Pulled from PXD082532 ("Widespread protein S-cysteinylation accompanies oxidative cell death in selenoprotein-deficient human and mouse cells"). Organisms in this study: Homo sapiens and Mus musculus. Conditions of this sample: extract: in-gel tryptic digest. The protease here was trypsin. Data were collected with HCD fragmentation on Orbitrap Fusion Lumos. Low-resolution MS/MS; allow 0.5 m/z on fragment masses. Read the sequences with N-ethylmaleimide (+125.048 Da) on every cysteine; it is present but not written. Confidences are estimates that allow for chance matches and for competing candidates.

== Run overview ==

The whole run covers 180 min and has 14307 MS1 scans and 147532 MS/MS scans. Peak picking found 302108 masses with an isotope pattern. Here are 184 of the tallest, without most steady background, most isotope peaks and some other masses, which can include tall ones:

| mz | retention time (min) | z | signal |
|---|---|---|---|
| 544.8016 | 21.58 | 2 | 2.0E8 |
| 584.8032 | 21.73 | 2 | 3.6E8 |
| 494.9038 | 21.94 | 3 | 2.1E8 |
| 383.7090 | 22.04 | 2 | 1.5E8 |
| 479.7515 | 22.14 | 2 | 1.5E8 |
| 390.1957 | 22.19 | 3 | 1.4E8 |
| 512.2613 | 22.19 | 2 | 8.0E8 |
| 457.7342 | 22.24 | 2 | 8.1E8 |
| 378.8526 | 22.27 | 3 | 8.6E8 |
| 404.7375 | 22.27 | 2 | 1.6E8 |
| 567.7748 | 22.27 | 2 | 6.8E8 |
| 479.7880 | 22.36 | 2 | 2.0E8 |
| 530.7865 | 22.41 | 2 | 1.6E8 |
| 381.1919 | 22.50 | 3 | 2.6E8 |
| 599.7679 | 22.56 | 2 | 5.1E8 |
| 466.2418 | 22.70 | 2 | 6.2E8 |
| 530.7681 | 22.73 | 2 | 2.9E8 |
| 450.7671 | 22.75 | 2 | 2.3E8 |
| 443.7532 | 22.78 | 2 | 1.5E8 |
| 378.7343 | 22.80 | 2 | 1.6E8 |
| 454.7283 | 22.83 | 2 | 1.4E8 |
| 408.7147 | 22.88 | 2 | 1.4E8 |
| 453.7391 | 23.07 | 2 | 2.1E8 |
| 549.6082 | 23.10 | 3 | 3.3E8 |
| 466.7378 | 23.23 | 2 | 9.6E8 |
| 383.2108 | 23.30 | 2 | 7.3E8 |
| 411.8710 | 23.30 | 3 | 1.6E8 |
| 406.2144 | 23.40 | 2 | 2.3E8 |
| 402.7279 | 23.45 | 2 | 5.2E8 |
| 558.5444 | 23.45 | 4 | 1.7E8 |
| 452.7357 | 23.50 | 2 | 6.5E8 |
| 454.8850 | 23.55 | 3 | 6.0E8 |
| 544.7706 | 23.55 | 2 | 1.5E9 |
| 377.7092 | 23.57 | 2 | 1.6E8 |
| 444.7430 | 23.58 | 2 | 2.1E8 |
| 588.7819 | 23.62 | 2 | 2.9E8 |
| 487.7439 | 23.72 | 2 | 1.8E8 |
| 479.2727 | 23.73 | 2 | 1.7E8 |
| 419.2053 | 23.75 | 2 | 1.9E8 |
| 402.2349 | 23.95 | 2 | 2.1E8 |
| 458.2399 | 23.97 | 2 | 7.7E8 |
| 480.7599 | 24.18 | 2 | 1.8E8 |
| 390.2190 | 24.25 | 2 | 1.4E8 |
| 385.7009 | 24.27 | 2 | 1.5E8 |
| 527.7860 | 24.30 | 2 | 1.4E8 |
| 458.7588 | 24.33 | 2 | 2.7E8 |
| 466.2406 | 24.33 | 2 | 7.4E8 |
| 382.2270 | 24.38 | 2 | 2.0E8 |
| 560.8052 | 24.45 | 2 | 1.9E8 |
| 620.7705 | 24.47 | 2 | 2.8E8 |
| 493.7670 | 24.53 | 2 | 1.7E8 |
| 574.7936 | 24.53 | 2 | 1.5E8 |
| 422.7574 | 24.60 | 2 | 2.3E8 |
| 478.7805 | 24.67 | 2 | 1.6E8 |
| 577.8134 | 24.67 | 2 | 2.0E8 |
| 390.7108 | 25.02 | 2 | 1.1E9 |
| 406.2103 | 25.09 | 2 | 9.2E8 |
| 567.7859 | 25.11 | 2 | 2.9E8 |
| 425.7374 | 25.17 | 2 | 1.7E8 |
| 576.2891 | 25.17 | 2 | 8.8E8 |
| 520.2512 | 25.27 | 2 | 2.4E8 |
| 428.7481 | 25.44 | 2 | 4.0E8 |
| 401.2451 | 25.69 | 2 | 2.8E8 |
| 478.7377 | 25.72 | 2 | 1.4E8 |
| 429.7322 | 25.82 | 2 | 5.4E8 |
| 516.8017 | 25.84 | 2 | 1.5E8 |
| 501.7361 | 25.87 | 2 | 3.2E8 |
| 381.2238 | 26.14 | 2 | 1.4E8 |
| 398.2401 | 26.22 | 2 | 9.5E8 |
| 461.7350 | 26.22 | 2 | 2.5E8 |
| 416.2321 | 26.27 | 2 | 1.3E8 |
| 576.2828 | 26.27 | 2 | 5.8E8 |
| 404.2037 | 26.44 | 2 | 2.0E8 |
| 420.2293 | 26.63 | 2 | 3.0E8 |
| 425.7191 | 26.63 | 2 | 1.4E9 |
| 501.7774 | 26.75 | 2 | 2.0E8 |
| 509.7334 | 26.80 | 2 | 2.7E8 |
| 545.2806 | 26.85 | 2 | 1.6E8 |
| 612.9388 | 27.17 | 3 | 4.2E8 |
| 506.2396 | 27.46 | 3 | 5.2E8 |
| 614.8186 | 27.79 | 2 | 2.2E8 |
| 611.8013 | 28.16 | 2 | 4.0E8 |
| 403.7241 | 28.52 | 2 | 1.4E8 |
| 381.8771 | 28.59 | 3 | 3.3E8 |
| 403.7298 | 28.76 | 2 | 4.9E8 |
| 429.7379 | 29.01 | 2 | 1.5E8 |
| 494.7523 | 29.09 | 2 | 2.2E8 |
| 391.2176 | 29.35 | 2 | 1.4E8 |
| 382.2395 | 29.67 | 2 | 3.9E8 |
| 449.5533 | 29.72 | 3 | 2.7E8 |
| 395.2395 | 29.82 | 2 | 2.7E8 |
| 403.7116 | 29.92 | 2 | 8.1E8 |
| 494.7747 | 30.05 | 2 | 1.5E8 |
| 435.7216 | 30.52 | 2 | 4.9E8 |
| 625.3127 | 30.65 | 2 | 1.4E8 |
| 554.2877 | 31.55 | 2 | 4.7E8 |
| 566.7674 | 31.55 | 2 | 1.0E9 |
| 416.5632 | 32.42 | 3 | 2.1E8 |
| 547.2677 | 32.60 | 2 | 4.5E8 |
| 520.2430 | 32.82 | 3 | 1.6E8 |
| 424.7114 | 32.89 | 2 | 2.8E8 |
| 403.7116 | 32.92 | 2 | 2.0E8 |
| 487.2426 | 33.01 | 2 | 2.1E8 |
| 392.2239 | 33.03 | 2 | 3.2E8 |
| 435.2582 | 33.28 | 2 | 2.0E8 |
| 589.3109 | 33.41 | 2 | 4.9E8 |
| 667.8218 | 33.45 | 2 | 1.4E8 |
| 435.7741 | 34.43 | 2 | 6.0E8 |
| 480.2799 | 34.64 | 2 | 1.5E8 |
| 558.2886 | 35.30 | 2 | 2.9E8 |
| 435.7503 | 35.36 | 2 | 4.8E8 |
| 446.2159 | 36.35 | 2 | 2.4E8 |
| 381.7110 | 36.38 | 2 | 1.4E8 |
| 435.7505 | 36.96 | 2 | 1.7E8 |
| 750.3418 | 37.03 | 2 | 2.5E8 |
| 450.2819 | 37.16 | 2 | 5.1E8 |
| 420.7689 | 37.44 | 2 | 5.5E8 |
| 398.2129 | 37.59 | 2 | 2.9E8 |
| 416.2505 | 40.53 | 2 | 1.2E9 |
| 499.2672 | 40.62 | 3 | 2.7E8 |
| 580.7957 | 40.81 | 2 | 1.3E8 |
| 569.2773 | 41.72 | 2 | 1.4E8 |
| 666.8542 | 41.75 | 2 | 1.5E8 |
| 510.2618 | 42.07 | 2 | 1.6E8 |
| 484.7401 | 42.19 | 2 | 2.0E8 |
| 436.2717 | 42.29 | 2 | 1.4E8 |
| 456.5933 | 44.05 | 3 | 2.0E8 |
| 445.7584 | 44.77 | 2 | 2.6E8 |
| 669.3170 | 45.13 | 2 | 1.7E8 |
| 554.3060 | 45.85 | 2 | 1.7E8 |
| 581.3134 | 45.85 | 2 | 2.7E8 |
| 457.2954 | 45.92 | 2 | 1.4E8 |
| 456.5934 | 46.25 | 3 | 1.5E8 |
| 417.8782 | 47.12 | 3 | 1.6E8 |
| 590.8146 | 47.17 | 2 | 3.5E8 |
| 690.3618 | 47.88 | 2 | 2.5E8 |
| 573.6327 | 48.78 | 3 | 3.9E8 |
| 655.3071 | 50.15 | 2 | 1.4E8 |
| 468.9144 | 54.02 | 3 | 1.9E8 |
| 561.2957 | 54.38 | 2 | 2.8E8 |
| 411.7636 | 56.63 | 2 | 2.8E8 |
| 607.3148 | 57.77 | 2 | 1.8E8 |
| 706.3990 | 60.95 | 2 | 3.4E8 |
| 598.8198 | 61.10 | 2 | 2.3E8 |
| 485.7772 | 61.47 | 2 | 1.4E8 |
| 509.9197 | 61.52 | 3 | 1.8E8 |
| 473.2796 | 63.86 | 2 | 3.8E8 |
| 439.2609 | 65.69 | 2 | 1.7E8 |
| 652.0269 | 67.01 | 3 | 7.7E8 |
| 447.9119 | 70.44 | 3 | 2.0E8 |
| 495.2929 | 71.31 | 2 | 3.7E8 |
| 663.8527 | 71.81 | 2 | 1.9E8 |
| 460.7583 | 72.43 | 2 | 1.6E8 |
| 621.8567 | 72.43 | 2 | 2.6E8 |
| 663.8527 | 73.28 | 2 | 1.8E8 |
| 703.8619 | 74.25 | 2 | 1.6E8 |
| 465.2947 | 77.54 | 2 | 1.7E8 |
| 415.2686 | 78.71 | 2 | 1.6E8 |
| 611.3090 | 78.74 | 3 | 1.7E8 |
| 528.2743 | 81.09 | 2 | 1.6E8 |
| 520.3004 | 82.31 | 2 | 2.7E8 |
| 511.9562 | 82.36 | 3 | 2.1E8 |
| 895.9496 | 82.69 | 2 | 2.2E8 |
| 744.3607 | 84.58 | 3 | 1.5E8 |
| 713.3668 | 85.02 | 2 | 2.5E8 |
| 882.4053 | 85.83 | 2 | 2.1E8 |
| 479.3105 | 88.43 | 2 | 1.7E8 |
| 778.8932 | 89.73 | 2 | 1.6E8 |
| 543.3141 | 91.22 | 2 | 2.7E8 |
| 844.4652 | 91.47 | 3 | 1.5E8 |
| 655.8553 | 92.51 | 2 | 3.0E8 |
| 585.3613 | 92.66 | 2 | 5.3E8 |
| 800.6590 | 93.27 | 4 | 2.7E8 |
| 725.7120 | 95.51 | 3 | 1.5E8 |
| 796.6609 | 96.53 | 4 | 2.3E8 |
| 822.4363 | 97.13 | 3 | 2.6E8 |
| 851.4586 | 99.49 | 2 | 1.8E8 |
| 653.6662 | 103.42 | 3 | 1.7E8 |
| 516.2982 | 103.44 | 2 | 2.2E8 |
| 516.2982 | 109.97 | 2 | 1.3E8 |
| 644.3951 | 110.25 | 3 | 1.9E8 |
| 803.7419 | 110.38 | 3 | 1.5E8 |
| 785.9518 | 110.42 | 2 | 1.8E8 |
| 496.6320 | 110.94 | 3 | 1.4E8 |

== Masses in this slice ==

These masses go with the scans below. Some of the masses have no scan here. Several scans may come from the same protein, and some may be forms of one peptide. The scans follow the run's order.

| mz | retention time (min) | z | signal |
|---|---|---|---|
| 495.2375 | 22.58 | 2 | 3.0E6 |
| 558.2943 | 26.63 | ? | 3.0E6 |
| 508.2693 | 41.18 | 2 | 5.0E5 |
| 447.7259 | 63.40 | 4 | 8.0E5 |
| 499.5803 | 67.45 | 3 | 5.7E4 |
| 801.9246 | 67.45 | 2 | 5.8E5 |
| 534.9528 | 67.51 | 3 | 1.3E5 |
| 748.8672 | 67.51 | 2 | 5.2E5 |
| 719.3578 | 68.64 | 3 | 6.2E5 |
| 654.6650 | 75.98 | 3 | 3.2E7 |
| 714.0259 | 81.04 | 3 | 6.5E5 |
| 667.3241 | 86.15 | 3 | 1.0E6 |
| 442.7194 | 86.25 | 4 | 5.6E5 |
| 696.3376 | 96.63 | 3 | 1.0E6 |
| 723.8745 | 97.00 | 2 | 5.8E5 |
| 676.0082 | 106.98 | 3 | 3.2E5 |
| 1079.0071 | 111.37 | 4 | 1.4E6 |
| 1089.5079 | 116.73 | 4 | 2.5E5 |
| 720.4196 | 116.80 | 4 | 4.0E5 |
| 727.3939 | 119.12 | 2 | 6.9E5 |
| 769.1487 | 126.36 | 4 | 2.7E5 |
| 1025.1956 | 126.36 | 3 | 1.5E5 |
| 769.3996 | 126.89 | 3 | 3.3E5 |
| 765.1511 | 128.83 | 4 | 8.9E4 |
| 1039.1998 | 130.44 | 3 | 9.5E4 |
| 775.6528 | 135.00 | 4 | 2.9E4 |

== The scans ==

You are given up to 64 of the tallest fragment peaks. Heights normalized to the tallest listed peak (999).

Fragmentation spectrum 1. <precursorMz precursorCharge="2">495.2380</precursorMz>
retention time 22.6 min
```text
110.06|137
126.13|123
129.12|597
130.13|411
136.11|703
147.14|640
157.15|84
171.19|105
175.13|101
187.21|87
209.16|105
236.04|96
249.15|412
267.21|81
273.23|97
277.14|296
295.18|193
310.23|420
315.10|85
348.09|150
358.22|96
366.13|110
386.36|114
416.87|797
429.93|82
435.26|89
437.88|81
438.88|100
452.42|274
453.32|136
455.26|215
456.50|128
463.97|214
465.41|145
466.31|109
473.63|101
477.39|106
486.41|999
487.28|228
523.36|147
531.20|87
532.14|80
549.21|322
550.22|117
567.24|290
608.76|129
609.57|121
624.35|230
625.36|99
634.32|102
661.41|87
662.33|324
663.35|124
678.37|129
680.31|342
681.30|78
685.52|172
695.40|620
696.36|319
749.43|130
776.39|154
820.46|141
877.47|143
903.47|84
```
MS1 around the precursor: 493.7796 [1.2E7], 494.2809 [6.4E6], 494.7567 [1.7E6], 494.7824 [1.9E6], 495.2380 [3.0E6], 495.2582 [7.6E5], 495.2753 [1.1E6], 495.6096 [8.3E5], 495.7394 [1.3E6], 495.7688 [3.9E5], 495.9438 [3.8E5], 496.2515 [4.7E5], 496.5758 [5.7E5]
Match: [+42.0106]-DHASNIYK 85%
Source protein: CD151 antigen (CD151, P48509, Homo sapiens)
Interpreted peaks: 110.06 is immonium H; 129.12 is y1-H2O; 136.11 is immonium Y; 147.14 is y1; 267.21 is a2; 277.14 is b2-H2O; 295.18 is b2; 310.23 is y2; 348.09 is b3-H2O or y6²⁺; 366.13 is b3; 416.87 is y7²⁺; 435.26 is b4-H2O; 486.41 is precursor-H2O²⁺; 549.21 is b5-H2O; 567.24 is b5; 624.35 is y5; 625.36 is y5 iso1; 662.33 is b6-H2O; 663.35 is b6-H2O iso1; 678.37 is y6-NH3; 680.31 is b6; 681.30 is b6 iso1; 695.40 is y6; 696.36 is y6 iso1

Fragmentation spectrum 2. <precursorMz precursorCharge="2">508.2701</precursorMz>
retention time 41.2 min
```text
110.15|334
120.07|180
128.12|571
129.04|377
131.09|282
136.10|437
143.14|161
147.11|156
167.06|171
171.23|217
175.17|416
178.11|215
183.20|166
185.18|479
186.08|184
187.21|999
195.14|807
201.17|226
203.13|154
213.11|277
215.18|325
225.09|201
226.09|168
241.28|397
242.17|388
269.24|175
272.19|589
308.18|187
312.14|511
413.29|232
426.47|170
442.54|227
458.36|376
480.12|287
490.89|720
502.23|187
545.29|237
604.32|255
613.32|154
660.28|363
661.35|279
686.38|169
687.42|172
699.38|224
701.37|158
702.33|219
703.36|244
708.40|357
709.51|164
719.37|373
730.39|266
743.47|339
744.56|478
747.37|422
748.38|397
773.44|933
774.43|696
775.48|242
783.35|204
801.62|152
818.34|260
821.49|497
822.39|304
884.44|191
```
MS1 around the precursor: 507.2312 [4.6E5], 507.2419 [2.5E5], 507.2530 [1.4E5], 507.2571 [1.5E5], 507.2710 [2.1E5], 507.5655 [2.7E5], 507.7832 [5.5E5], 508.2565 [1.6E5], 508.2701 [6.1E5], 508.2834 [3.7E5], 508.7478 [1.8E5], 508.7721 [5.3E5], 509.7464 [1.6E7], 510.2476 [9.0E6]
Match: no peptide assigned

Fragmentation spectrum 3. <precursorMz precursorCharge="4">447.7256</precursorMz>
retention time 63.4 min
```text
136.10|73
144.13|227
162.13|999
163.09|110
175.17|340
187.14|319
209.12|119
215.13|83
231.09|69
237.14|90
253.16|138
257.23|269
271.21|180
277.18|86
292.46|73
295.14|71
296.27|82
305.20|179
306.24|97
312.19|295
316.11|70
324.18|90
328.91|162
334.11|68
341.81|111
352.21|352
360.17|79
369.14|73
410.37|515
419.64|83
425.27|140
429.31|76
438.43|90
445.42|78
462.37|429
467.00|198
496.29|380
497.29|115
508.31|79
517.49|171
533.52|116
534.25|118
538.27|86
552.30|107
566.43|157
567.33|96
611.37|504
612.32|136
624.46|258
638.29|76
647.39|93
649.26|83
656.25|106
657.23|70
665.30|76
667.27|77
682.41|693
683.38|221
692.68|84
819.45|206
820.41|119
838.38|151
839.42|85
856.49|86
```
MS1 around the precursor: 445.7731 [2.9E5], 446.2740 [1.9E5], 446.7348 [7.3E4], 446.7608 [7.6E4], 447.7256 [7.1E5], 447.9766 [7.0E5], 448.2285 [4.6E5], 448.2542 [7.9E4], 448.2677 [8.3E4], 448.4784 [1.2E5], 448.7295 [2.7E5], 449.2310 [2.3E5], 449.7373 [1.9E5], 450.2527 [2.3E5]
Match: [+42.0106]-FDVHDVTLHADAIHR 80%
Source protein: Elongation factor 2 (EEF2, P13639, Homo sapiens), if the peptide is right
Interpreted peaks: 162.13 is a1; 175.17 is y1; 271.21 is b4²⁺; 277.18 is a2; 295.14 is y2-NH3; 305.20 is b2; 312.19 is y2; 328.91 is b5²⁺; 341.81 is y6²⁺; 410.37 is y7²⁺; 425.27 is y3; 462.37 is y12³⁺; 467.00 is y8²⁺; 496.29 is y4; 497.29 is y4 iso1; 508.31 is y9-H2O²⁺; 517.49 is y9²⁺; 611.37 is y5; 612.32 is y5 iso1; 624.46 is y11²⁺; 656.25 is b5; 665.30 is y6-NH3; 682.41 is y6; 683.38 is y6 iso1; 819.45 is y7; 820.41 is y7 iso1; 838.38 is b7-H2O; 839.42 is b7-H2O iso1; 856.49 is b7

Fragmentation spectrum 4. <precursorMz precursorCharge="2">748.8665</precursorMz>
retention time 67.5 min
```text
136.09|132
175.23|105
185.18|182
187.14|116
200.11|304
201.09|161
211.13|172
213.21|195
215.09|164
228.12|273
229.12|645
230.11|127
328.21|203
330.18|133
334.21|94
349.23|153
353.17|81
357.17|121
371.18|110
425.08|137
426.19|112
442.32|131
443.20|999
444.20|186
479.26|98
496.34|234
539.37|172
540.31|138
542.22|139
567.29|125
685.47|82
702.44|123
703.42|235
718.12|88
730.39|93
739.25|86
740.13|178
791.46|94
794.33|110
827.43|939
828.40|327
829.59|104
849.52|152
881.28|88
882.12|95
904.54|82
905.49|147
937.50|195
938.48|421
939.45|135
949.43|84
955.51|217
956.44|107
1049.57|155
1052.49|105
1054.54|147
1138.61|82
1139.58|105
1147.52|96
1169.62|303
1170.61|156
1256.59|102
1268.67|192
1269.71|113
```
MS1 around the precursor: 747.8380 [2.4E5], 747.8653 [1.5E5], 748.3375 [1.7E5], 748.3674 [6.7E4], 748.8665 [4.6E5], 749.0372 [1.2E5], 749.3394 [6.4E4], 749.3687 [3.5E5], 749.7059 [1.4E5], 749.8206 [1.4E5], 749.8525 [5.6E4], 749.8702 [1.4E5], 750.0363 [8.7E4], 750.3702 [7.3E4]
Match: [+42.0106]-ADVDVQPYAFTTK 90%
Source protein: GTP-binding protein 4 (GTPBP4, Q9BZE4, Homo sapiens)
Interpreted peaks: 136.09 is immonium Y; 211.13 is b2-H2O; 229.12 is b2; 328.21 is b3; 349.23 is y3; 443.20 is b4; 444.20 is b4 iso1; 479.26 is y4-NH3; 496.34 is y4; 542.22 is b5; 567.29 is y5; 730.39 is y6; 740.13 is precursor-H2O²⁺; 827.43 is y7; 828.40 is y7 iso1; 937.50 is y8-H2O; 938.48 is y8-NH3; 939.45 is y8-NH3 iso1; 955.51 is y8; 956.44 is y8 iso1; 1054.54 is y9; 1169.62 is y10; 1170.61 is y10 iso1; 1268.67 is y11; 1269.71 is y11 iso1

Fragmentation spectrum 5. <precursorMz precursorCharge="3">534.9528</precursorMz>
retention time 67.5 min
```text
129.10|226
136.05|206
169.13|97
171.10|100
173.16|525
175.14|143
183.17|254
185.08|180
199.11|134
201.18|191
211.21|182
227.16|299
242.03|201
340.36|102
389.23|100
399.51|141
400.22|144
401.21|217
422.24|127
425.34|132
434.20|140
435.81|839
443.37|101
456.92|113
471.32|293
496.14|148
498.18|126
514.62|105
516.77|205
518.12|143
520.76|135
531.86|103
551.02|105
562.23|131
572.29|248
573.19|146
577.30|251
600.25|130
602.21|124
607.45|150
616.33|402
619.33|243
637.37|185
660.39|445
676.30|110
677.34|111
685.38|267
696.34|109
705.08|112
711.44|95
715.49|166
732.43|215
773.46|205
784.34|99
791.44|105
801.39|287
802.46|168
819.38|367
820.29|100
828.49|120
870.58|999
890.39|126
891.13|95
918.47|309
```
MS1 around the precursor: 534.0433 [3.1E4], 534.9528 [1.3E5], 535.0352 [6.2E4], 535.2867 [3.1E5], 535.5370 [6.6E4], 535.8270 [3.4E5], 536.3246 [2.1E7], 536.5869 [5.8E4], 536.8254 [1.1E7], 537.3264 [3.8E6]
Match: RCLYASVLTAQPR 99%
Source protein: Elongation factor 2 (EEF2, P13639, Homo sapiens)
Interpreted peaks: 129.10 is a1; 136.05 is immonium Y; 175.14 is y1; 400.22 is y3; 471.32 is y4; 498.18 is b3; 516.77 is b8²⁺; 572.29 is y5; 685.38 is y6; 732.43 is b5; 801.39 is b6-H2O; 802.46 is b6-H2O iso1; 819.38 is b6; 820.29 is b6 iso1; 918.47 is b7

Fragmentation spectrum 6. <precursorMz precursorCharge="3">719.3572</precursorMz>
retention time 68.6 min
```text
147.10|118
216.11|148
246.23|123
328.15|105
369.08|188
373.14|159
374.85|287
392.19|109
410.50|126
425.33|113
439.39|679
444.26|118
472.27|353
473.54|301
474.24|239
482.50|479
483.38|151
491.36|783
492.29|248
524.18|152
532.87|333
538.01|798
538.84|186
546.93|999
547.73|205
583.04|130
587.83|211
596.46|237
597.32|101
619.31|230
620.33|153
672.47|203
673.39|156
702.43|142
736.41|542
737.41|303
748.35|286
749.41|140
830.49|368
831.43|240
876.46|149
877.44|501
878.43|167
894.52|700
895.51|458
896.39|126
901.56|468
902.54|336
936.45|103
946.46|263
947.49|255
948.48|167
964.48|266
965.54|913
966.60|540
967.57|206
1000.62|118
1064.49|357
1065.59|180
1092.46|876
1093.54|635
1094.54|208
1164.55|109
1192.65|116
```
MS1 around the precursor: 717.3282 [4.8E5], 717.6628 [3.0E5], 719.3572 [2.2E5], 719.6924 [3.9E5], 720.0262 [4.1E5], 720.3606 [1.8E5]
Match: no peptide assigned

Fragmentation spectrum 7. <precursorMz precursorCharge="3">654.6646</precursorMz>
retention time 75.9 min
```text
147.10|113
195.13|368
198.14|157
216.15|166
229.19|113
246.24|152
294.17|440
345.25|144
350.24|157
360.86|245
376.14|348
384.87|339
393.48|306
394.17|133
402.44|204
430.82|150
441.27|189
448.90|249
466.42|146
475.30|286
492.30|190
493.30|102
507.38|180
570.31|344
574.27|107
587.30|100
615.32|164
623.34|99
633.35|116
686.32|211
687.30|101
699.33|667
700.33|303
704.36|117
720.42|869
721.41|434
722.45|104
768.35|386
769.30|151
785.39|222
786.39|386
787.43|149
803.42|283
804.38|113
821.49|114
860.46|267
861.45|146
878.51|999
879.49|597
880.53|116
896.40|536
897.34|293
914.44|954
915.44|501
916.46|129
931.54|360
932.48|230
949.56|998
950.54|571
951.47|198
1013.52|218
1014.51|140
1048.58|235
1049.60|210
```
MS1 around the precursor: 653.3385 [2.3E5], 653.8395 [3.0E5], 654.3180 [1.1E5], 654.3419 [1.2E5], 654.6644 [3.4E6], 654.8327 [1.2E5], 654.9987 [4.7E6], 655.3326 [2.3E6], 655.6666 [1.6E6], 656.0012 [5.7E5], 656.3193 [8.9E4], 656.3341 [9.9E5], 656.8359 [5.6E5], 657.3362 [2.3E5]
Match: GHVFEESQVAGTPMFVVK 99%
Source protein: Elongation factor 2 (EEF2, P13639, Homo sapiens)
Interpreted peaks: 147.10 is y1; 195.13 is b2; 229.19 is y2-NH3; 246.24 is y2; 294.17 is b3; 345.25 is y3; 350.24 is b6²⁺; 360.86 is y6²⁺; 441.27 is b4; 466.42 is y9-H2O²⁺; 475.30 is y9²⁺ or y4-NH3; 492.30 is y4; 507.38 is b9²⁺; 570.31 is b5; 623.34 is y5; 699.33 is b6; 700.33 is b6 iso1; 720.42 is y6; 721.41 is y6 iso1; 768.35 is b7-H2O; 769.30 is b7-H2O iso1; 786.39 is b7; 787.43 is b7 iso1; 821.49 is y7; 860.46 is y8-H2O; 878.51 is y8; 879.49 is y8 iso1; 896.40 is b8-H2O; 897.34 is b8-H2O iso1; 914.44 is b8; 915.44 is b8 iso1; 949.56 is y9; 950.54 is y9 iso1; 1013.52 is b9; 1014.51 is b9 iso1; 1048.58 is y10

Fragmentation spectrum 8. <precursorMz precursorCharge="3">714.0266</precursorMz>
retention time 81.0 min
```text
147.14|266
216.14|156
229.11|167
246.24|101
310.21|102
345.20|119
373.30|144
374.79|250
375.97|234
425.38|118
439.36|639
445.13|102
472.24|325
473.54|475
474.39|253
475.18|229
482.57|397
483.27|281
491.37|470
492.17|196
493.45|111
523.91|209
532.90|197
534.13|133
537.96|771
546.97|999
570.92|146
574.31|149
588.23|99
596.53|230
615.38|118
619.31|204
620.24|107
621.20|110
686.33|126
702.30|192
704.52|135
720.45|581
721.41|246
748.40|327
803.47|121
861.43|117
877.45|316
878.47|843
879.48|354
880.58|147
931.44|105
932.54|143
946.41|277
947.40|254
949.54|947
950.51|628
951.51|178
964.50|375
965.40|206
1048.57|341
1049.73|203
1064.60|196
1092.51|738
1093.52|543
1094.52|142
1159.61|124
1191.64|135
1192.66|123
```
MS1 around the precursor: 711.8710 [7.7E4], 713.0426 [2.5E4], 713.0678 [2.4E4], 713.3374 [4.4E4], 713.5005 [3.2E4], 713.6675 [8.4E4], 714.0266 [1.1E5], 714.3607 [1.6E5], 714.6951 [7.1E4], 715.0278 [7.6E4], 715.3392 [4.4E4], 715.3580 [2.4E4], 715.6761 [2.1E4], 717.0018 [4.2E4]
Match: unidentified

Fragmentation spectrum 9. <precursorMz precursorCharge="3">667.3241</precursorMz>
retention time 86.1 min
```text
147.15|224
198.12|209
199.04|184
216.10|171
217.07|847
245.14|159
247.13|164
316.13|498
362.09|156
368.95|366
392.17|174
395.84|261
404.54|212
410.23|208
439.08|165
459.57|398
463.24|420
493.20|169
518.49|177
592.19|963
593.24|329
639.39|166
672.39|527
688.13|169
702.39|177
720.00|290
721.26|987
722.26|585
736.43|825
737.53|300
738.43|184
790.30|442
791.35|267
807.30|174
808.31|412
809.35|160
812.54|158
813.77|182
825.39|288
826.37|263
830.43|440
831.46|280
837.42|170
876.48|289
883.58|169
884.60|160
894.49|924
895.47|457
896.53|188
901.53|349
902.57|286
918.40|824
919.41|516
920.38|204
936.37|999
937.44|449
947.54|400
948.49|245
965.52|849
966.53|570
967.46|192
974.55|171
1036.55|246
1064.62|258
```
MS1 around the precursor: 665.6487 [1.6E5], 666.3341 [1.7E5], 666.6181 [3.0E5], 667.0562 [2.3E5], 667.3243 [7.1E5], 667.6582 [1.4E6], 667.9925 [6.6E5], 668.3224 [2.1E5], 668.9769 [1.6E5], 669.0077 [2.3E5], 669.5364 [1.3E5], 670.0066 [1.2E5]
Match: not identified

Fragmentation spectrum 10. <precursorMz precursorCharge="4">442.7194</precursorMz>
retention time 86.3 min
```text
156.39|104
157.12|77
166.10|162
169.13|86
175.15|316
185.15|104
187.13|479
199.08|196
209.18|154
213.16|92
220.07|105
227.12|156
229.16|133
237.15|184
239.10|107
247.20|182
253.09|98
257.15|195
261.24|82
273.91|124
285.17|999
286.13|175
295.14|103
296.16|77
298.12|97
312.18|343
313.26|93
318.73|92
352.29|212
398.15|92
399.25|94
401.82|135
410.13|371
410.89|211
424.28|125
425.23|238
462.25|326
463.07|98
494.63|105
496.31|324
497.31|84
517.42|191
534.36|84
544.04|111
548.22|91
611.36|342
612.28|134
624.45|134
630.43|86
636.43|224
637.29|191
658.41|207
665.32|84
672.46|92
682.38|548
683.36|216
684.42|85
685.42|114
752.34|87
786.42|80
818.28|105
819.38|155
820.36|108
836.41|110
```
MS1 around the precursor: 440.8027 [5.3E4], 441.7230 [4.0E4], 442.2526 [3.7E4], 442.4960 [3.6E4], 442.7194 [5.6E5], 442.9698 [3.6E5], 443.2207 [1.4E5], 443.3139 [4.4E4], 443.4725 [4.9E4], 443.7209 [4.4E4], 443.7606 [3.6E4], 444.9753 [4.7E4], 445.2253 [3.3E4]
Match: FDVHDVTLHADAIHR with a sodium ion in place of a proton (+21.982 Da); the site is not settled 90%
Source protein: Elongation factor 2 (EEF2, P13639, Homo sapiens)
Interpreted peaks: 175.15 is y1; 257.15 is a2; 261.24 is b4²⁺; 285.17 is b2; 295.14 is y2-NH3; 312.18 is y2; 318.73 is b5²⁺; 410.13 is y7²⁺; 425.23 is y3; 462.25 is y12³⁺; 496.31 is y4; 497.31 is y4 iso1; 517.42 is y9²⁺; 544.04 is b9²⁺; 611.36 is y5; 612.28 is y5 iso1; 624.45 is y11²⁺; 665.32 is y6-NH3; 672.46 is b12²⁺; 682.38 is y6; 683.36 is y6 iso1; 819.38 is y7; 836.41 is b7

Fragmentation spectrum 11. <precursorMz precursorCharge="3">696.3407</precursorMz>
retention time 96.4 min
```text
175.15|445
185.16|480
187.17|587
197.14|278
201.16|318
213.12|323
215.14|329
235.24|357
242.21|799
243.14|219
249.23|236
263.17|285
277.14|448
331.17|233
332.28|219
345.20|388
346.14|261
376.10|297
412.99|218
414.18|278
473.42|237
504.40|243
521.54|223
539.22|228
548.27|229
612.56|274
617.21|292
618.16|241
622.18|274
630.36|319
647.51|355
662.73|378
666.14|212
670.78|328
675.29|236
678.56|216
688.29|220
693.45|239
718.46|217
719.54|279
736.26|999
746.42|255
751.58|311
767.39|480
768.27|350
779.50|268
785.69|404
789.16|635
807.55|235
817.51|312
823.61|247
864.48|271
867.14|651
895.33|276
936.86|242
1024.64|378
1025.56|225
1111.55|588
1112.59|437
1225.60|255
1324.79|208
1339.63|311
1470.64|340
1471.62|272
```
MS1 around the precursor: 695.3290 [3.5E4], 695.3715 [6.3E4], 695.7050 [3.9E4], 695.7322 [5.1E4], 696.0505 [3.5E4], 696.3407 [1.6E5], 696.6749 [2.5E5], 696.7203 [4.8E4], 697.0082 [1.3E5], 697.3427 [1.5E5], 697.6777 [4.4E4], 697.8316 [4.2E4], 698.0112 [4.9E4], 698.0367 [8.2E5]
Match: AAVLYVMDLSEQCGHGLR 99%
Source protein: GTP-binding protein 4 (GTPBP4, Q9BZE4, Homo sapiens)
Interpreted peaks: 175.15 is y1; 242.21 is b3; 345.20 is y3; 539.22 is y5; 670.78 is y11²⁺; 736.26 is y12²⁺; 767.39 is y6; 785.69 is y13²⁺; 867.14 is y14²⁺; 895.33 is y7; 1024.64 is y8; 1025.56 is y8 iso1; 1111.55 is y9; 1112.59 is y9 iso1; 1339.63 is y11; 1470.64 is y12; 1471.62 is y12 iso1

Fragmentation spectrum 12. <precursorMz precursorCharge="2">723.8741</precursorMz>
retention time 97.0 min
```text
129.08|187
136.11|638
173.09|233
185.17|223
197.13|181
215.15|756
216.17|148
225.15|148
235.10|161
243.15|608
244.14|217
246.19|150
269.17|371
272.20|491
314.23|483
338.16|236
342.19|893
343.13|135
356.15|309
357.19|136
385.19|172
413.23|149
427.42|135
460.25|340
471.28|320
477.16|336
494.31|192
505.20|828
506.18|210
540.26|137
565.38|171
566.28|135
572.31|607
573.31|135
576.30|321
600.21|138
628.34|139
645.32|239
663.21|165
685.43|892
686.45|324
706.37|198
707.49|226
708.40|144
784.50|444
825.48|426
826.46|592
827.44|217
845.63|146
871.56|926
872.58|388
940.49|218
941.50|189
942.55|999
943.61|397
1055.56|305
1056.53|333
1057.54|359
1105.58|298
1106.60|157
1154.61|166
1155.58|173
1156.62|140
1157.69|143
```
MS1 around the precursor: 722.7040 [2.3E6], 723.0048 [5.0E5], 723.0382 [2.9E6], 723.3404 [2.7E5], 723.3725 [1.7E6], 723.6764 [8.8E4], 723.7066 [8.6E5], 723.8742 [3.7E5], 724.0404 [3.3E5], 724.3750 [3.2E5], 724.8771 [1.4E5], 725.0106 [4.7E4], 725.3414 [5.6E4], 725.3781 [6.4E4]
Compared with scan 5, this peptide measures about 156.10 Da lighter. Recurring here: scan 5's y4, y5 and y6. Shifted by that mass: scan 5's b3 to 342.19 (b2 here), b5 to 576.30 (b4 here), b6 to 663.21 (b5 here).
Match: CLYASVLTAQPR 99%
Source protein: Elongation factor 2 (EEF2, P13639, Homo sapiens)
Interpreted peaks: 136.11 is immonium Y; 272.20 is y2; 314.23 is a2; 342.19 is b2; 427.42 is y8-H2O²⁺; 471.28 is y4; 477.16 is a3; 505.20 is b3; 506.18 is b3 iso1; 572.31 is y5; 573.31 is y5 iso1; 576.30 is b4; 645.32 is b5-H2O; 663.21 is b5; 685.43 is y6; 686.45 is y6 iso1; 784.50 is y7; 871.56 is y8; 872.58 is y8 iso1; 942.55 is y9; 943.61 is y9 iso1; 1105.58 is y10; 1106.60 is y10 iso1; 1157.69 is b10-H2O

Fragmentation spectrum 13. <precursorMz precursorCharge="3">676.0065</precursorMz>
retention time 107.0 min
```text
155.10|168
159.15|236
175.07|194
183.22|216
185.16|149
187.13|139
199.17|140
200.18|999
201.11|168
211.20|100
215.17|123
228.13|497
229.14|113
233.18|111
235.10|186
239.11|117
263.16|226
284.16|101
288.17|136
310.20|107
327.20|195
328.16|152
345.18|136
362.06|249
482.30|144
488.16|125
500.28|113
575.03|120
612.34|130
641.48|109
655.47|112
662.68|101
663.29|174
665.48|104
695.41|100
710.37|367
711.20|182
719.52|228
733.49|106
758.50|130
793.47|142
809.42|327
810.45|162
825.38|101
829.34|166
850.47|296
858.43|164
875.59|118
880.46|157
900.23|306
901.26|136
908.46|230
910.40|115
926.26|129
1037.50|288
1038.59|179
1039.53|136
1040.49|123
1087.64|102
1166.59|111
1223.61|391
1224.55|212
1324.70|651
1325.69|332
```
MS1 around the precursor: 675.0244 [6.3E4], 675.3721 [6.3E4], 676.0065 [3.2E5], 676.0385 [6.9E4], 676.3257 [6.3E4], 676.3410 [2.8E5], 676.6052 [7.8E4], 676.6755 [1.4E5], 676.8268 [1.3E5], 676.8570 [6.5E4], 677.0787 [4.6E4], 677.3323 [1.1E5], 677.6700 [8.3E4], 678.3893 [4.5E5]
Match: NLVDFLTGEEVVCHVAR 99%
Source protein: Large ribosomal subunit protein mL44 (MRPL44, Q9H9J2, Homo sapiens)
Interpreted peaks: 175.07 is y1; 200.18 is a2; 228.13 is b2; 310.20 is b3-NH3; 327.20 is b3; 345.18 is y3; 482.30 is y4; 612.34 is y10²⁺; 663.29 is y11²⁺; 710.37 is y5; 711.20 is y5 iso1; 719.52 is y12²⁺; 809.42 is y6; 810.45 is y6 iso1; 850.47 is y14²⁺; 900.23 is y15²⁺; 908.46 is y7; 1037.50 is y8; 1038.59 is y8 iso1; 1166.59 is y9; 1223.61 is y10; 1224.55 is y10 iso1; 1324.70 is y11; 1325.69 is y11 iso1

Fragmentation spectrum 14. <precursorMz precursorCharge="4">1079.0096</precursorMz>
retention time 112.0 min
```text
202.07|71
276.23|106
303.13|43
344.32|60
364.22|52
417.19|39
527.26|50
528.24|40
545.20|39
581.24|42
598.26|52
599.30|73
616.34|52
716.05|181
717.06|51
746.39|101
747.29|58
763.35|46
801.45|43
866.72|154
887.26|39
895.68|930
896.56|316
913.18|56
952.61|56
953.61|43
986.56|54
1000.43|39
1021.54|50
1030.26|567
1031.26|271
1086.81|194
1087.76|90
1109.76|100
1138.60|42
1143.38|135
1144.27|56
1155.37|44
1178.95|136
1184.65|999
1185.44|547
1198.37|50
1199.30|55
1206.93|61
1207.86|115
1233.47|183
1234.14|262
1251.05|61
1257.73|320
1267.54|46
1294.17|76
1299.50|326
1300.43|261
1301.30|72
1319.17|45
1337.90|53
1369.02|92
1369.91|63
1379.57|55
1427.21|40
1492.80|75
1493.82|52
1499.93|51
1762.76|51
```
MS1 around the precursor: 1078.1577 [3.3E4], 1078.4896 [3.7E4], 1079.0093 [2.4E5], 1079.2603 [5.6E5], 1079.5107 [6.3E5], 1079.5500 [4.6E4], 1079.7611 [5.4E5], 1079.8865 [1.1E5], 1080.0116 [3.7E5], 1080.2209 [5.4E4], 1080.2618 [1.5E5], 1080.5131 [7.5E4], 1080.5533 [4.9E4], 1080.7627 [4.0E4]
Match: SNTGGQAFPQCVFDHWQILPGDPFDNSSRPSQVVAETR 90%
Source protein: Elongation factor 2 (EEF2, P13639, Homo sapiens)
Interpreted peaks: 202.07 is b2; 276.23 is y2; 303.13 is b3; 417.19 is b5; 527.26 is b6-H2O; 545.20 is b6; 598.26 is b7-H2O; 599.30 is b7-NH3; 616.34 is b7; 716.05 is y13²⁺; 746.39 is b8-NH3; 747.29 is b8-NH3 iso1; 763.35 is b8; 895.68 is y16²⁺; 986.56 is y9; 1000.43 is y26³⁺; 1030.26 is y19²⁺; 1086.81 is y20²⁺; 1143.38 is y21²⁺; 1184.65 is y30³⁺; 1233.47 is y31³⁺; 1337.90 is y35³⁺; 1369.02 is y24²⁺; 1499.93 is y26²⁺

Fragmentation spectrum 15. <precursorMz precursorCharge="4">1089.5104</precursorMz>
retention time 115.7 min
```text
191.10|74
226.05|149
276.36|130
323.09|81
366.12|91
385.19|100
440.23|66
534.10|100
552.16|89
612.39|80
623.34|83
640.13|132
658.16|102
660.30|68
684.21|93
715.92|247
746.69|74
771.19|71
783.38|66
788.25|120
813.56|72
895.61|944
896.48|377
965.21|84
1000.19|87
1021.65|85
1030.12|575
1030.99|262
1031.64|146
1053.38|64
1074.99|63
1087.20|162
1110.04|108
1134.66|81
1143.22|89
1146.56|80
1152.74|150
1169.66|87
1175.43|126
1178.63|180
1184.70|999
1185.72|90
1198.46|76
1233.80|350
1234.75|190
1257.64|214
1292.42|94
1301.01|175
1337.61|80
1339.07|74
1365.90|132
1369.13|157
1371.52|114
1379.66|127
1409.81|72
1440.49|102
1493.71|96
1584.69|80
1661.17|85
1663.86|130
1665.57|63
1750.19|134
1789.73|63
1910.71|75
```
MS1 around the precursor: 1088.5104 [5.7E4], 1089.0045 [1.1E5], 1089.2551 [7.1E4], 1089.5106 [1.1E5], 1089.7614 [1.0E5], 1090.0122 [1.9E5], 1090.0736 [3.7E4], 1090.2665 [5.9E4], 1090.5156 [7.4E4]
Match: [+42.0106]-SNTGGQAFPQCVFDHWQILPGDPFDNSSRPSQVVAETR 35%
Source protein: Elongation factor 2 (EEF2, P13639, Homo sapiens), if the peptide is right
Interpreted peaks: 226.05 is b2-H2O; 276.36 is y2; 385.19 is b4-NH3; 640.13 is b7-H2O; 658.16 is b7; 715.92 is y13²⁺; 788.25 is b8-NH3; 895.61 is y16²⁺; 1000.19 is y26³⁺; 1030.12 is y19²⁺; 1143.22 is y21²⁺; 1184.70 is y30³⁺; 1369.13 is y24²⁺; 1371.52 is y36³⁺; 1789.73 is y16

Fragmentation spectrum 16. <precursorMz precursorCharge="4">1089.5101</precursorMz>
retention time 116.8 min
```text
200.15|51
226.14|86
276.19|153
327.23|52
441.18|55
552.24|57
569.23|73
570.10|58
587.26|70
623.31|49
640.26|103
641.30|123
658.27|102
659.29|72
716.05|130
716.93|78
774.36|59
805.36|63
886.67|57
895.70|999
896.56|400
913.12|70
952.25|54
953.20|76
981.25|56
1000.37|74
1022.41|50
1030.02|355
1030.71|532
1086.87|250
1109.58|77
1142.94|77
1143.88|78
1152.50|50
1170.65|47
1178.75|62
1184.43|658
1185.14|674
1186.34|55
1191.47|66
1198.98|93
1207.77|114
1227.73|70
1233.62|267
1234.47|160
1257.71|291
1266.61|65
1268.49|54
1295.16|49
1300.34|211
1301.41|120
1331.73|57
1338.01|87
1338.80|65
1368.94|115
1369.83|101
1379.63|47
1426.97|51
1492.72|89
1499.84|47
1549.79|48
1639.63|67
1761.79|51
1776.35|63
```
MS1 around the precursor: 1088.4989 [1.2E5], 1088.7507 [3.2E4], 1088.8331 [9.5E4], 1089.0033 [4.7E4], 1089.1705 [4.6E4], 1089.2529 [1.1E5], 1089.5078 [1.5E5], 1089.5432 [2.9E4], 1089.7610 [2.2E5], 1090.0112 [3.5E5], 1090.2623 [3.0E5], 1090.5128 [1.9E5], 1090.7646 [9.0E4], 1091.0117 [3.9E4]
Against scan 14, this peptide measures about 42.00 Da heavier. Recurring here: scan 14's y19²⁺, y20²⁺, y24²⁺, y26²⁺, y26³⁺, y30³⁺, y31³⁺ and y35³⁺. Moved by the same mass: that scan's b6 to 587.26, b7 to 658.27, b8 to 805.36.
Match: [+42.0106]-SNTGGQAFPQCVFDHWQILPGDPFDNSSRPSQVVAETR 70%
Source protein: Elongation factor 2 (EEF2, P13639, Homo sapiens), if the peptide is right
Interpreted peaks: 226.14 is b2-H2O; 276.19 is y2; 327.23 is b3-H2O; 441.18 is b5-H2O; 569.23 is b6-H2O; 587.26 is b6; 640.26 is b7-H2O; 641.30 is b7-NH3; 658.27 is b7; 716.05 is y13²⁺; 805.36 is b8; 895.70 is y16²⁺; 913.12 is y24³⁺; 953.20 is y17²⁺; 1000.37 is y26³⁺; 1030.02 is y19²⁺; 1086.87 is y20²⁺; 1184.43 is y30³⁺; 1185.14 is b31³⁺; 1233.62 is y31³⁺; 1300.34 is y23²⁺; 1338.01 is y35³⁺; 1368.94 is y24²⁺; 1499.84 is y26²⁺

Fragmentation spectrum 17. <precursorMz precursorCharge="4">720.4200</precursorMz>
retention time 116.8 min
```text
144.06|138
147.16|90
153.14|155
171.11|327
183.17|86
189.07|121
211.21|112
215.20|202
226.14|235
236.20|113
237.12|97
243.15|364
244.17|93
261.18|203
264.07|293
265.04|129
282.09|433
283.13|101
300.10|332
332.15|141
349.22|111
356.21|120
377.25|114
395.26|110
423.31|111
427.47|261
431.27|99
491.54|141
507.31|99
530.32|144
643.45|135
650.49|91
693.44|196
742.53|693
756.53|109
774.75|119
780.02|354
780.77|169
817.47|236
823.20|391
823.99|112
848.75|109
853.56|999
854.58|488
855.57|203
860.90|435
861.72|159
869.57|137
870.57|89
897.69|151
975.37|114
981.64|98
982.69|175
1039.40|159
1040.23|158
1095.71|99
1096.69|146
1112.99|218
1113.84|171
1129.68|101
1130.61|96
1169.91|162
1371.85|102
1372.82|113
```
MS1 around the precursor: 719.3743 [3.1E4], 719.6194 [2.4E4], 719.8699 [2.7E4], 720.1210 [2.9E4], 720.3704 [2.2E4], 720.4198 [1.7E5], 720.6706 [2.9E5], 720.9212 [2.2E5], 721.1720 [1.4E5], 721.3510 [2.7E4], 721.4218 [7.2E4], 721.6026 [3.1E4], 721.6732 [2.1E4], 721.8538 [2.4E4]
Match: [+42.0106]-EQLELFQNIRPLFINKPLIVVANK 70%
Source protein: GTP-binding protein 4 (GTPBP4, Q9BZE4, Homo sapiens), if the peptide is right
Interpreted peaks: 144.06 is a1; 147.16 is y1; 243.15 is y2-H2O; 261.18 is y2; 282.09 is b2-H2O; 300.10 is b2; 332.15 is y3; 395.26 is b3-H2O; 427.47 is y8²⁺; 431.27 is y4; 491.54 is y9²⁺; 530.32 is y5; 643.45 is y6; 693.44 is y18³⁺; 742.53 is y19³⁺; 756.53 is y7; 780.02 is y20³⁺; 823.20 is y21³⁺; 853.56 is y8; 854.58 is y8 iso1; 860.90 is y22³⁺; 975.37 is y17²⁺; 981.64 is y9; 1039.40 is y18²⁺; 1095.71 is y10; 1112.99 is y19²⁺

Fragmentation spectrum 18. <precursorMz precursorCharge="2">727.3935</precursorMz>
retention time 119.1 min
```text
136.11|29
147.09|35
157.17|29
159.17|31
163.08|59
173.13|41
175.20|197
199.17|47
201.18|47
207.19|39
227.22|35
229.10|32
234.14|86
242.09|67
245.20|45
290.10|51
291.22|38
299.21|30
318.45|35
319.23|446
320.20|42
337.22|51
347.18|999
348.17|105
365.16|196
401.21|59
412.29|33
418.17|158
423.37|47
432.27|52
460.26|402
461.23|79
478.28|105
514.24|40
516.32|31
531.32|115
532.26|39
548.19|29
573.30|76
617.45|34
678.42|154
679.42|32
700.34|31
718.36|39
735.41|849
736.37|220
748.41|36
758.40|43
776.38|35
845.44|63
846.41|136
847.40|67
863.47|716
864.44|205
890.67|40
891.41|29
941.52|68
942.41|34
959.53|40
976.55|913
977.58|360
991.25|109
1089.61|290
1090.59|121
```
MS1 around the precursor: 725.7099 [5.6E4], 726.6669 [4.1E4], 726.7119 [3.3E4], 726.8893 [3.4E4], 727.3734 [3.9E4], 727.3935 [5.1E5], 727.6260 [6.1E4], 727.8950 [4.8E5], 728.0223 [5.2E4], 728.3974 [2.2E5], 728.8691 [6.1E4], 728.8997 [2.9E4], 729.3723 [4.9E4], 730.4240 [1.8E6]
Match: LGHGLLSGQYSKPP 85%
Source protein: Ubiquitin carboxyl-terminal hydrolase 13 (USP13, Q92995, Homo sapiens)
Interpreted peaks: 136.11 is immonium Y; 290.10 is b3-H2O; 337.22 is a4; 347.18 is b4-H2O; 365.16 is b4; 460.26 is b5-H2O; 478.28 is b5; 678.42 is b7; 679.42 is b7 iso1; 735.41 is b8; 736.37 is b8 iso1; 758.40 is y7-H2O; 776.38 is y7; 846.41 is b9-NH3 or y8-NH3; 863.47 is y8; 864.44 is y8 iso1; 959.53 is y9-NH3; 976.55 is y9; 977.58 is y9 iso1; 1089.61 is y10; 1090.59 is y10 iso1

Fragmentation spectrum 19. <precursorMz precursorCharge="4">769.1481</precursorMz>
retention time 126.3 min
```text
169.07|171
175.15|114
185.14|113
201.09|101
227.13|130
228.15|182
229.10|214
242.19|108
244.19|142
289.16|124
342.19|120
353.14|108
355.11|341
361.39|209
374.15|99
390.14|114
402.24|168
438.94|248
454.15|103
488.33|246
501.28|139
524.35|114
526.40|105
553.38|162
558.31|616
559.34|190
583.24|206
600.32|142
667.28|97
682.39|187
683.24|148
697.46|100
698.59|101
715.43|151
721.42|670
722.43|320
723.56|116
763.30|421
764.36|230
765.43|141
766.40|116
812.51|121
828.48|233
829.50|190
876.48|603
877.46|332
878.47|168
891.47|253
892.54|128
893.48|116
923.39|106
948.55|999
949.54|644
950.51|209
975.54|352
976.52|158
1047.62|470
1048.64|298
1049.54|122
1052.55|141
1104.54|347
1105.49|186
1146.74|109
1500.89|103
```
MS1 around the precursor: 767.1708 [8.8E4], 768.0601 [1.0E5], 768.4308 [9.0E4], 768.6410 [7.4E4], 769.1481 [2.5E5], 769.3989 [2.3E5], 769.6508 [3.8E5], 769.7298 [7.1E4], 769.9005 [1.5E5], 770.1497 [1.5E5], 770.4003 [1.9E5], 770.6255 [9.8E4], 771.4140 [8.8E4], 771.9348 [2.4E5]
Match: LM[+15.9949]EPIYLVEIQCPEQVVGGIYGVLNR 99%
Source protein: Elongation factor 2 (EEF2, P13639, Homo sapiens)
Interpreted peaks: 175.15 is y1; 289.16 is y2; 361.39 is y6²⁺; 390.14 is b3; 402.24 is y3; 438.94 is b7²⁺; 488.33 is b8²⁺; 501.28 is y4; 524.35 is y10²⁺; 558.31 is y5; 559.34 is y5 iso1; 600.32 is b5; 721.42 is y6; 722.43 is y6 iso1; 763.30 is b6; 764.36 is b6 iso1; 876.48 is b7; 877.46 is b7 iso1; 891.47 is y8 or b14-H2O²⁺; 948.55 is y9; 949.54 is y9 iso1; 975.54 is b8; 976.52 is b8 iso1; 1047.62 is y10; 1048.64 is y10 iso1; 1104.54 is b9; 1105.49 is b9 iso1; 1146.74 is y11; 1500.89 is y14

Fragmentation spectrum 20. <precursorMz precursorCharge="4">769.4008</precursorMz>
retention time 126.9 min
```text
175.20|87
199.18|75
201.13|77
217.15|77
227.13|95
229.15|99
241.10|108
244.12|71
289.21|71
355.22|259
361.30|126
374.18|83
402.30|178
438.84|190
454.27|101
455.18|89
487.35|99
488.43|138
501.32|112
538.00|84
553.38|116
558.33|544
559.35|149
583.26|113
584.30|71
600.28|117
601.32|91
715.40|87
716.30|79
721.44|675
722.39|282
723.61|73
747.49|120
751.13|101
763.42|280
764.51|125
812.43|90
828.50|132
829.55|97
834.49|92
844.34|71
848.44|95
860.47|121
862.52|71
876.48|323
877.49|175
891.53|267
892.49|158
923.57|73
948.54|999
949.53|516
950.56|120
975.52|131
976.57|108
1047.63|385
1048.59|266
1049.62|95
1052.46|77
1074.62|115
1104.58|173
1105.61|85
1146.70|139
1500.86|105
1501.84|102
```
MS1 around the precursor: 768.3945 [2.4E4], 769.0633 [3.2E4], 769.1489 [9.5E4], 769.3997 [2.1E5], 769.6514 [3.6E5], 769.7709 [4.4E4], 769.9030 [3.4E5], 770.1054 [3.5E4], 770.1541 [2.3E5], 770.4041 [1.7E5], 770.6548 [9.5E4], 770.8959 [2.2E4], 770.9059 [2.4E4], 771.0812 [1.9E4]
Match: LM[+15.9949]EPIYLVEIQCPEQVVGGIYGVLNR isolated at M+1 98%
Source protein: Elongation factor 2 (EEF2, P13639, Homo sapiens)
Interpreted peaks: 175.20 is y1; 289.21 is y2; 361.30 is y6²⁺; 402.30 is y3; 438.84 is b7²⁺; 487.35 is b4; 488.43 is b8²⁺; 501.32 is y4; 558.33 is y5; 559.35 is y5 iso1; 600.28 is b5; 721.44 is y6; 722.39 is y6 iso1; 751.13 is y14²⁺; 763.42 is b6; 764.51 is b6 iso1; 834.49 is y7; 848.44 is a7; 876.48 is b7; 877.49 is b7 iso1; 891.53 is y8; 892.49 is y8 iso1; 948.54 is y9; 949.53 is y9 iso1; 975.52 is b8; 1047.63 is y10; 1048.59 is y10 iso1; 1104.58 is b9; 1105.61 is b9 iso1; 1146.70 is y11; 1500.86 is y14; 1501.84 is y14 iso1

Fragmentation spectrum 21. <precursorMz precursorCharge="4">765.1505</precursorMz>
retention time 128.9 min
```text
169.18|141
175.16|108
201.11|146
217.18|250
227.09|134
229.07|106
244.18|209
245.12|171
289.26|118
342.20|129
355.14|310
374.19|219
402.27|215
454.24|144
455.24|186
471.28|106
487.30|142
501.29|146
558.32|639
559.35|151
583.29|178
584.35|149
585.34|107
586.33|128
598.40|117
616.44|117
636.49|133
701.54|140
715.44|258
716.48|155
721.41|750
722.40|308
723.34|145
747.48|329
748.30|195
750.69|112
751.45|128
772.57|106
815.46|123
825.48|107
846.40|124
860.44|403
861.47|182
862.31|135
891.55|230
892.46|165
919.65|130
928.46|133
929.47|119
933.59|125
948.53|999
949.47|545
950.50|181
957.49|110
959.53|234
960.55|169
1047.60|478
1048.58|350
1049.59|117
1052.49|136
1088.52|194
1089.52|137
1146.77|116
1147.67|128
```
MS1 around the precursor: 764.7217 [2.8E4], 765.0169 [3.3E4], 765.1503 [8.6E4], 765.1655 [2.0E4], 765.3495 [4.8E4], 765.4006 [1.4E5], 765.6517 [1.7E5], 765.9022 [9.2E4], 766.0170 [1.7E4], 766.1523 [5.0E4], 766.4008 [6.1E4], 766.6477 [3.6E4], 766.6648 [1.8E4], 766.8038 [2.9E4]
Relative to scan 19, this peptide measures about 15.99 Da lighter. Shared peaks include scan 19's y2, y3, y4, y5, y6, y9, y10 and y11. Moved by the same mass: that scan's b3 to 374.19, b6 to 747.48, b7 to 860.44, b8 to 959.53, b9 to 1088.52.
Match: LMEPIYLVEIQCPEQVVGGIYGVLNR 99%
Source protein: Elongation factor 2 (EEF2, P13639, Homo sapiens)
Interpreted peaks: 175.16 is y1; 217.18 is a2; 227.09 is b2-H2O; 289.26 is y2; 374.19 is b3; 402.27 is y3; 471.28 is b4; 501.29 is y4; 558.32 is y5; 559.35 is y5 iso1; 721.41 is y6; 722.40 is y6 iso1; 747.48 is b6; 748.30 is b6 iso1; 860.44 is b7; 861.47 is b7 iso1; 891.55 is y8; 948.53 is y9; 949.47 is y9 iso1; 959.53 is b8; 960.55 is b8 iso1; 1047.60 is y10; 1048.58 is y10 iso1; 1088.52 is b9; 1089.52 is b9 iso1; 1146.77 is y11

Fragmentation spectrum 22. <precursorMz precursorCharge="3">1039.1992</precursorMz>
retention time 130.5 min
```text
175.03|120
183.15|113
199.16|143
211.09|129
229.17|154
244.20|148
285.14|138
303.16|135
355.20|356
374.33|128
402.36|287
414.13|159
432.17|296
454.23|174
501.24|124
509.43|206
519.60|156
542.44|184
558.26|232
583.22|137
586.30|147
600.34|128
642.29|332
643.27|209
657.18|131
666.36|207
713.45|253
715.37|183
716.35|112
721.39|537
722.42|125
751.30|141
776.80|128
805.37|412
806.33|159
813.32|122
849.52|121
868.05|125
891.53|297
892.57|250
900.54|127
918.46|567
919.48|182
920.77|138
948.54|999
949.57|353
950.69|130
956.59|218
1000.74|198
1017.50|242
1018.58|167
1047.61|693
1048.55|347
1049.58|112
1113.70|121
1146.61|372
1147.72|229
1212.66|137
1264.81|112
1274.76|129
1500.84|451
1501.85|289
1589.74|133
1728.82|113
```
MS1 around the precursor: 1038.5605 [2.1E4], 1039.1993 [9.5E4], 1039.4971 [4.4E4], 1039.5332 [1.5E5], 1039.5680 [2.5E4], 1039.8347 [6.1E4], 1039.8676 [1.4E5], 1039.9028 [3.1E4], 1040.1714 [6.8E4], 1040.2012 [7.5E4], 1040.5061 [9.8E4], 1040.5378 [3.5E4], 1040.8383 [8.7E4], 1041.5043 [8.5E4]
Compared with scan 19, this peptide measures about 42.01 Da heavier. Shared peaks include that scan's y1, y3, y5, y6, y9, y10 and y14. Moved by the same mass: scan 19's b3 to 432.17, b5 to 642.29, b6 to 805.37, b7 to 918.46, b8 to 1017.50.
Match: [+42.0106]-LM[+15.9949]EPIYLVEIQCPEQVVGGIYGVLNR 80%
Source protein: Elongation factor 2 (EEF2, P13639, Homo sapiens), if the peptide is right
Interpreted peaks: 175.03 is y1; 285.14 is b2-H2O; 303.16 is b2; 402.36 is y3; 414.13 is b3-H2O; 432.17 is b3; 501.24 is y4 or a4; 509.43 is b8²⁺; 558.26 is y5; 642.29 is b5; 721.39 is y6; 722.42 is y6 iso1; 751.30 is y14²⁺; 805.37 is b6; 806.33 is b6 iso1; 891.53 is y8; 900.54 is b7-H2O; 918.46 is b7; 919.48 is b7 iso1; 948.54 is y9; 949.57 is y9 iso1; 1017.50 is b8; 1018.58 is b8 iso1; 1047.61 is y10; 1048.55 is y10 iso1; 1146.61 is y11 or b9; 1274.76 is y12; 1500.84 is y14; 1501.85 is y14 iso1; 1728.82 is y15

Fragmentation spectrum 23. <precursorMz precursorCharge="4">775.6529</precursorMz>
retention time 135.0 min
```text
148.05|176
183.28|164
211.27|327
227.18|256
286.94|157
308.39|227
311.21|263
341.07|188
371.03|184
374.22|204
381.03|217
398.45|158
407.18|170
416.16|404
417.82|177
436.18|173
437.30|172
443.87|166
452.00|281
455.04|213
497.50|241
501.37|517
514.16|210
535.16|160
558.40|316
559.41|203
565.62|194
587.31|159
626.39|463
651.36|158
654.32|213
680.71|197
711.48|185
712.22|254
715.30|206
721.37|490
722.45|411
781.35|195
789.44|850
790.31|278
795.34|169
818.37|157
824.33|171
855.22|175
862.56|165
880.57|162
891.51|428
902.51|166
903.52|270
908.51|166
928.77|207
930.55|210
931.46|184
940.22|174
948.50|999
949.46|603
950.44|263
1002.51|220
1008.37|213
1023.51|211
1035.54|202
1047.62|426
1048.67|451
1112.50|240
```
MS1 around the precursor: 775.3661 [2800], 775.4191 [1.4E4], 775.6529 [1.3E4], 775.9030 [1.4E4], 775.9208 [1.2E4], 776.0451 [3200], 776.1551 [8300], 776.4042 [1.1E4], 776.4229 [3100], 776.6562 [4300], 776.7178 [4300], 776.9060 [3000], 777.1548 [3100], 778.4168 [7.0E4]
Relative to scan 19, the neutral mass is about 26.02 Da heavier. Shared peaks include that scan's y4, y5, y6, y9 and y10. Shifted by that mass: that scan's b3 to 416.16, b5 to 626.39, b6 to 789.44, b7 to 902.51.
Match: [+26.0157]-LM[+15.9949]EPIYLVEIQCPEQVVGGIYGVLNR 90%
Source protein: Elongation factor 2 (EEF2, P13639, Homo sapiens)
Interpreted peaks: 416.16 is b3; 417.82 is y7²⁺; 501.37 is y4; 558.40 is y5; 626.39 is b5; 721.37 is y6; 789.44 is b6; 790.31 is b6 iso1; 891.51 is y8; 902.51 is b7; 930.55 is y9-H2O; 948.50 is y9; 949.46 is y9 iso1; 1047.62 is y10

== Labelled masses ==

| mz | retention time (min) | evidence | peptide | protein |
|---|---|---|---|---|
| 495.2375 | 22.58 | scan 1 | [+42.0106]-DHASNIYK | CD151 |
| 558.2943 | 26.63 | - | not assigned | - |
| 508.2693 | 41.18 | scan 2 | not assigned | - |
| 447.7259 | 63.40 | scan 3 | [+42.0106]-FDVHDVTLHADAIHR (uncertain) | EEF2, if the peptide is right |
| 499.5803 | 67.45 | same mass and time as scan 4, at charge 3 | [+42.0106]-ADVDVQPYAFTTK | GTPBP4 |
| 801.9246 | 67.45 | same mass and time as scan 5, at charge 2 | RCLYASVLTAQPR | EEF2 |
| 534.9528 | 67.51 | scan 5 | RCLYASVLTAQPR | EEF2 |
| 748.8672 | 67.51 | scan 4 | [+42.0106]-ADVDVQPYAFTTK | GTPBP4 |
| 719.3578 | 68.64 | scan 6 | not assigned | - |
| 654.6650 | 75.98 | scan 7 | GHVFEESQVAGTPMFVVK | EEF2 |
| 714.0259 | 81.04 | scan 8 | not assigned | - |
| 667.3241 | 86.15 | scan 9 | not assigned | - |
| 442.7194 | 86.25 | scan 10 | FDVHDVTLHADAIHR, carrying a sodium ion in place of a proton (+21.982 Da) at an undetermined site | EEF2 |
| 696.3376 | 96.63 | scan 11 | AAVLYVMDLSEQCGHGLR | GTPBP4 |
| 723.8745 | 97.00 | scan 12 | CLYASVLTAQPR | EEF2 |
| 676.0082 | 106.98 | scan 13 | NLVDFLTGEEVVCHVAR | MRPL44 |
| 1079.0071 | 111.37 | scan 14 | SNTGGQAFPQCVFDHWQILPGDPFDNSSRPSQVVAETR | EEF2 |
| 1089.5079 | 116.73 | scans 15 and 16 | [+42.0106]-SNTGGQAFPQCVFDHWQILPGDPFDNSSRPSQVVAETR (uncertain) | EEF2, if the peptide is right |
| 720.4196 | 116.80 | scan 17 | [+42.0106]-EQLELFQNIRPLFINKPLIVVANK (uncertain) | GTPBP4, if the peptide is right |
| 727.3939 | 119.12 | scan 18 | LGHGLLSGQYSKPP | USP13 |
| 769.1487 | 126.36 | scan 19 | LM[+15.9949]EPIYLVEIQCPEQVVGGIYGVLNR | EEF2 |
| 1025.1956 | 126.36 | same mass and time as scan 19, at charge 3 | LM[+15.9949]EPIYLVEIQCPEQVVGGIYGVLNR | EEF2 |
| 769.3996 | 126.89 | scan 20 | LM[+15.9949]EPIYLVEIQCPEQVVGGIYGVLNR isolated at M+1 | EEF2 |
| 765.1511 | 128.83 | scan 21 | LMEPIYLVEIQCPEQVVGGIYGVLNR | EEF2 |
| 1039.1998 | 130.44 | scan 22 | [+42.0106]-LM[+15.9949]EPIYLVEIQCPEQVVGGIYGVLNR (uncertain) | EEF2, if the peptide is right |
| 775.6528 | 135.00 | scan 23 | [+26.0157]-LM[+15.9949]EPIYLVEIQCPEQVVGGIYGVLNR | EEF2 |

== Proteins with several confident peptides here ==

- Scans 4 and 11: 2 peptides of GTP-binding protein 4 (GTPBP4, Q9BZE4, Homo sapiens). These scans cover residues 191-203 and 249-266 of its 634 residues. Scan 17 may belong here too.
- Scans 5, 7, 10, 12, 14, 19, 20, 21 and 23: 6 peptides of Elongation factor 2 (EEF2, P13639, Homo sapiens). These scans cover residues 702-716, 727-765, 768-785 and 802-839 of its 858 residues. Scans 3, 15, 16 and 22 may belong here too.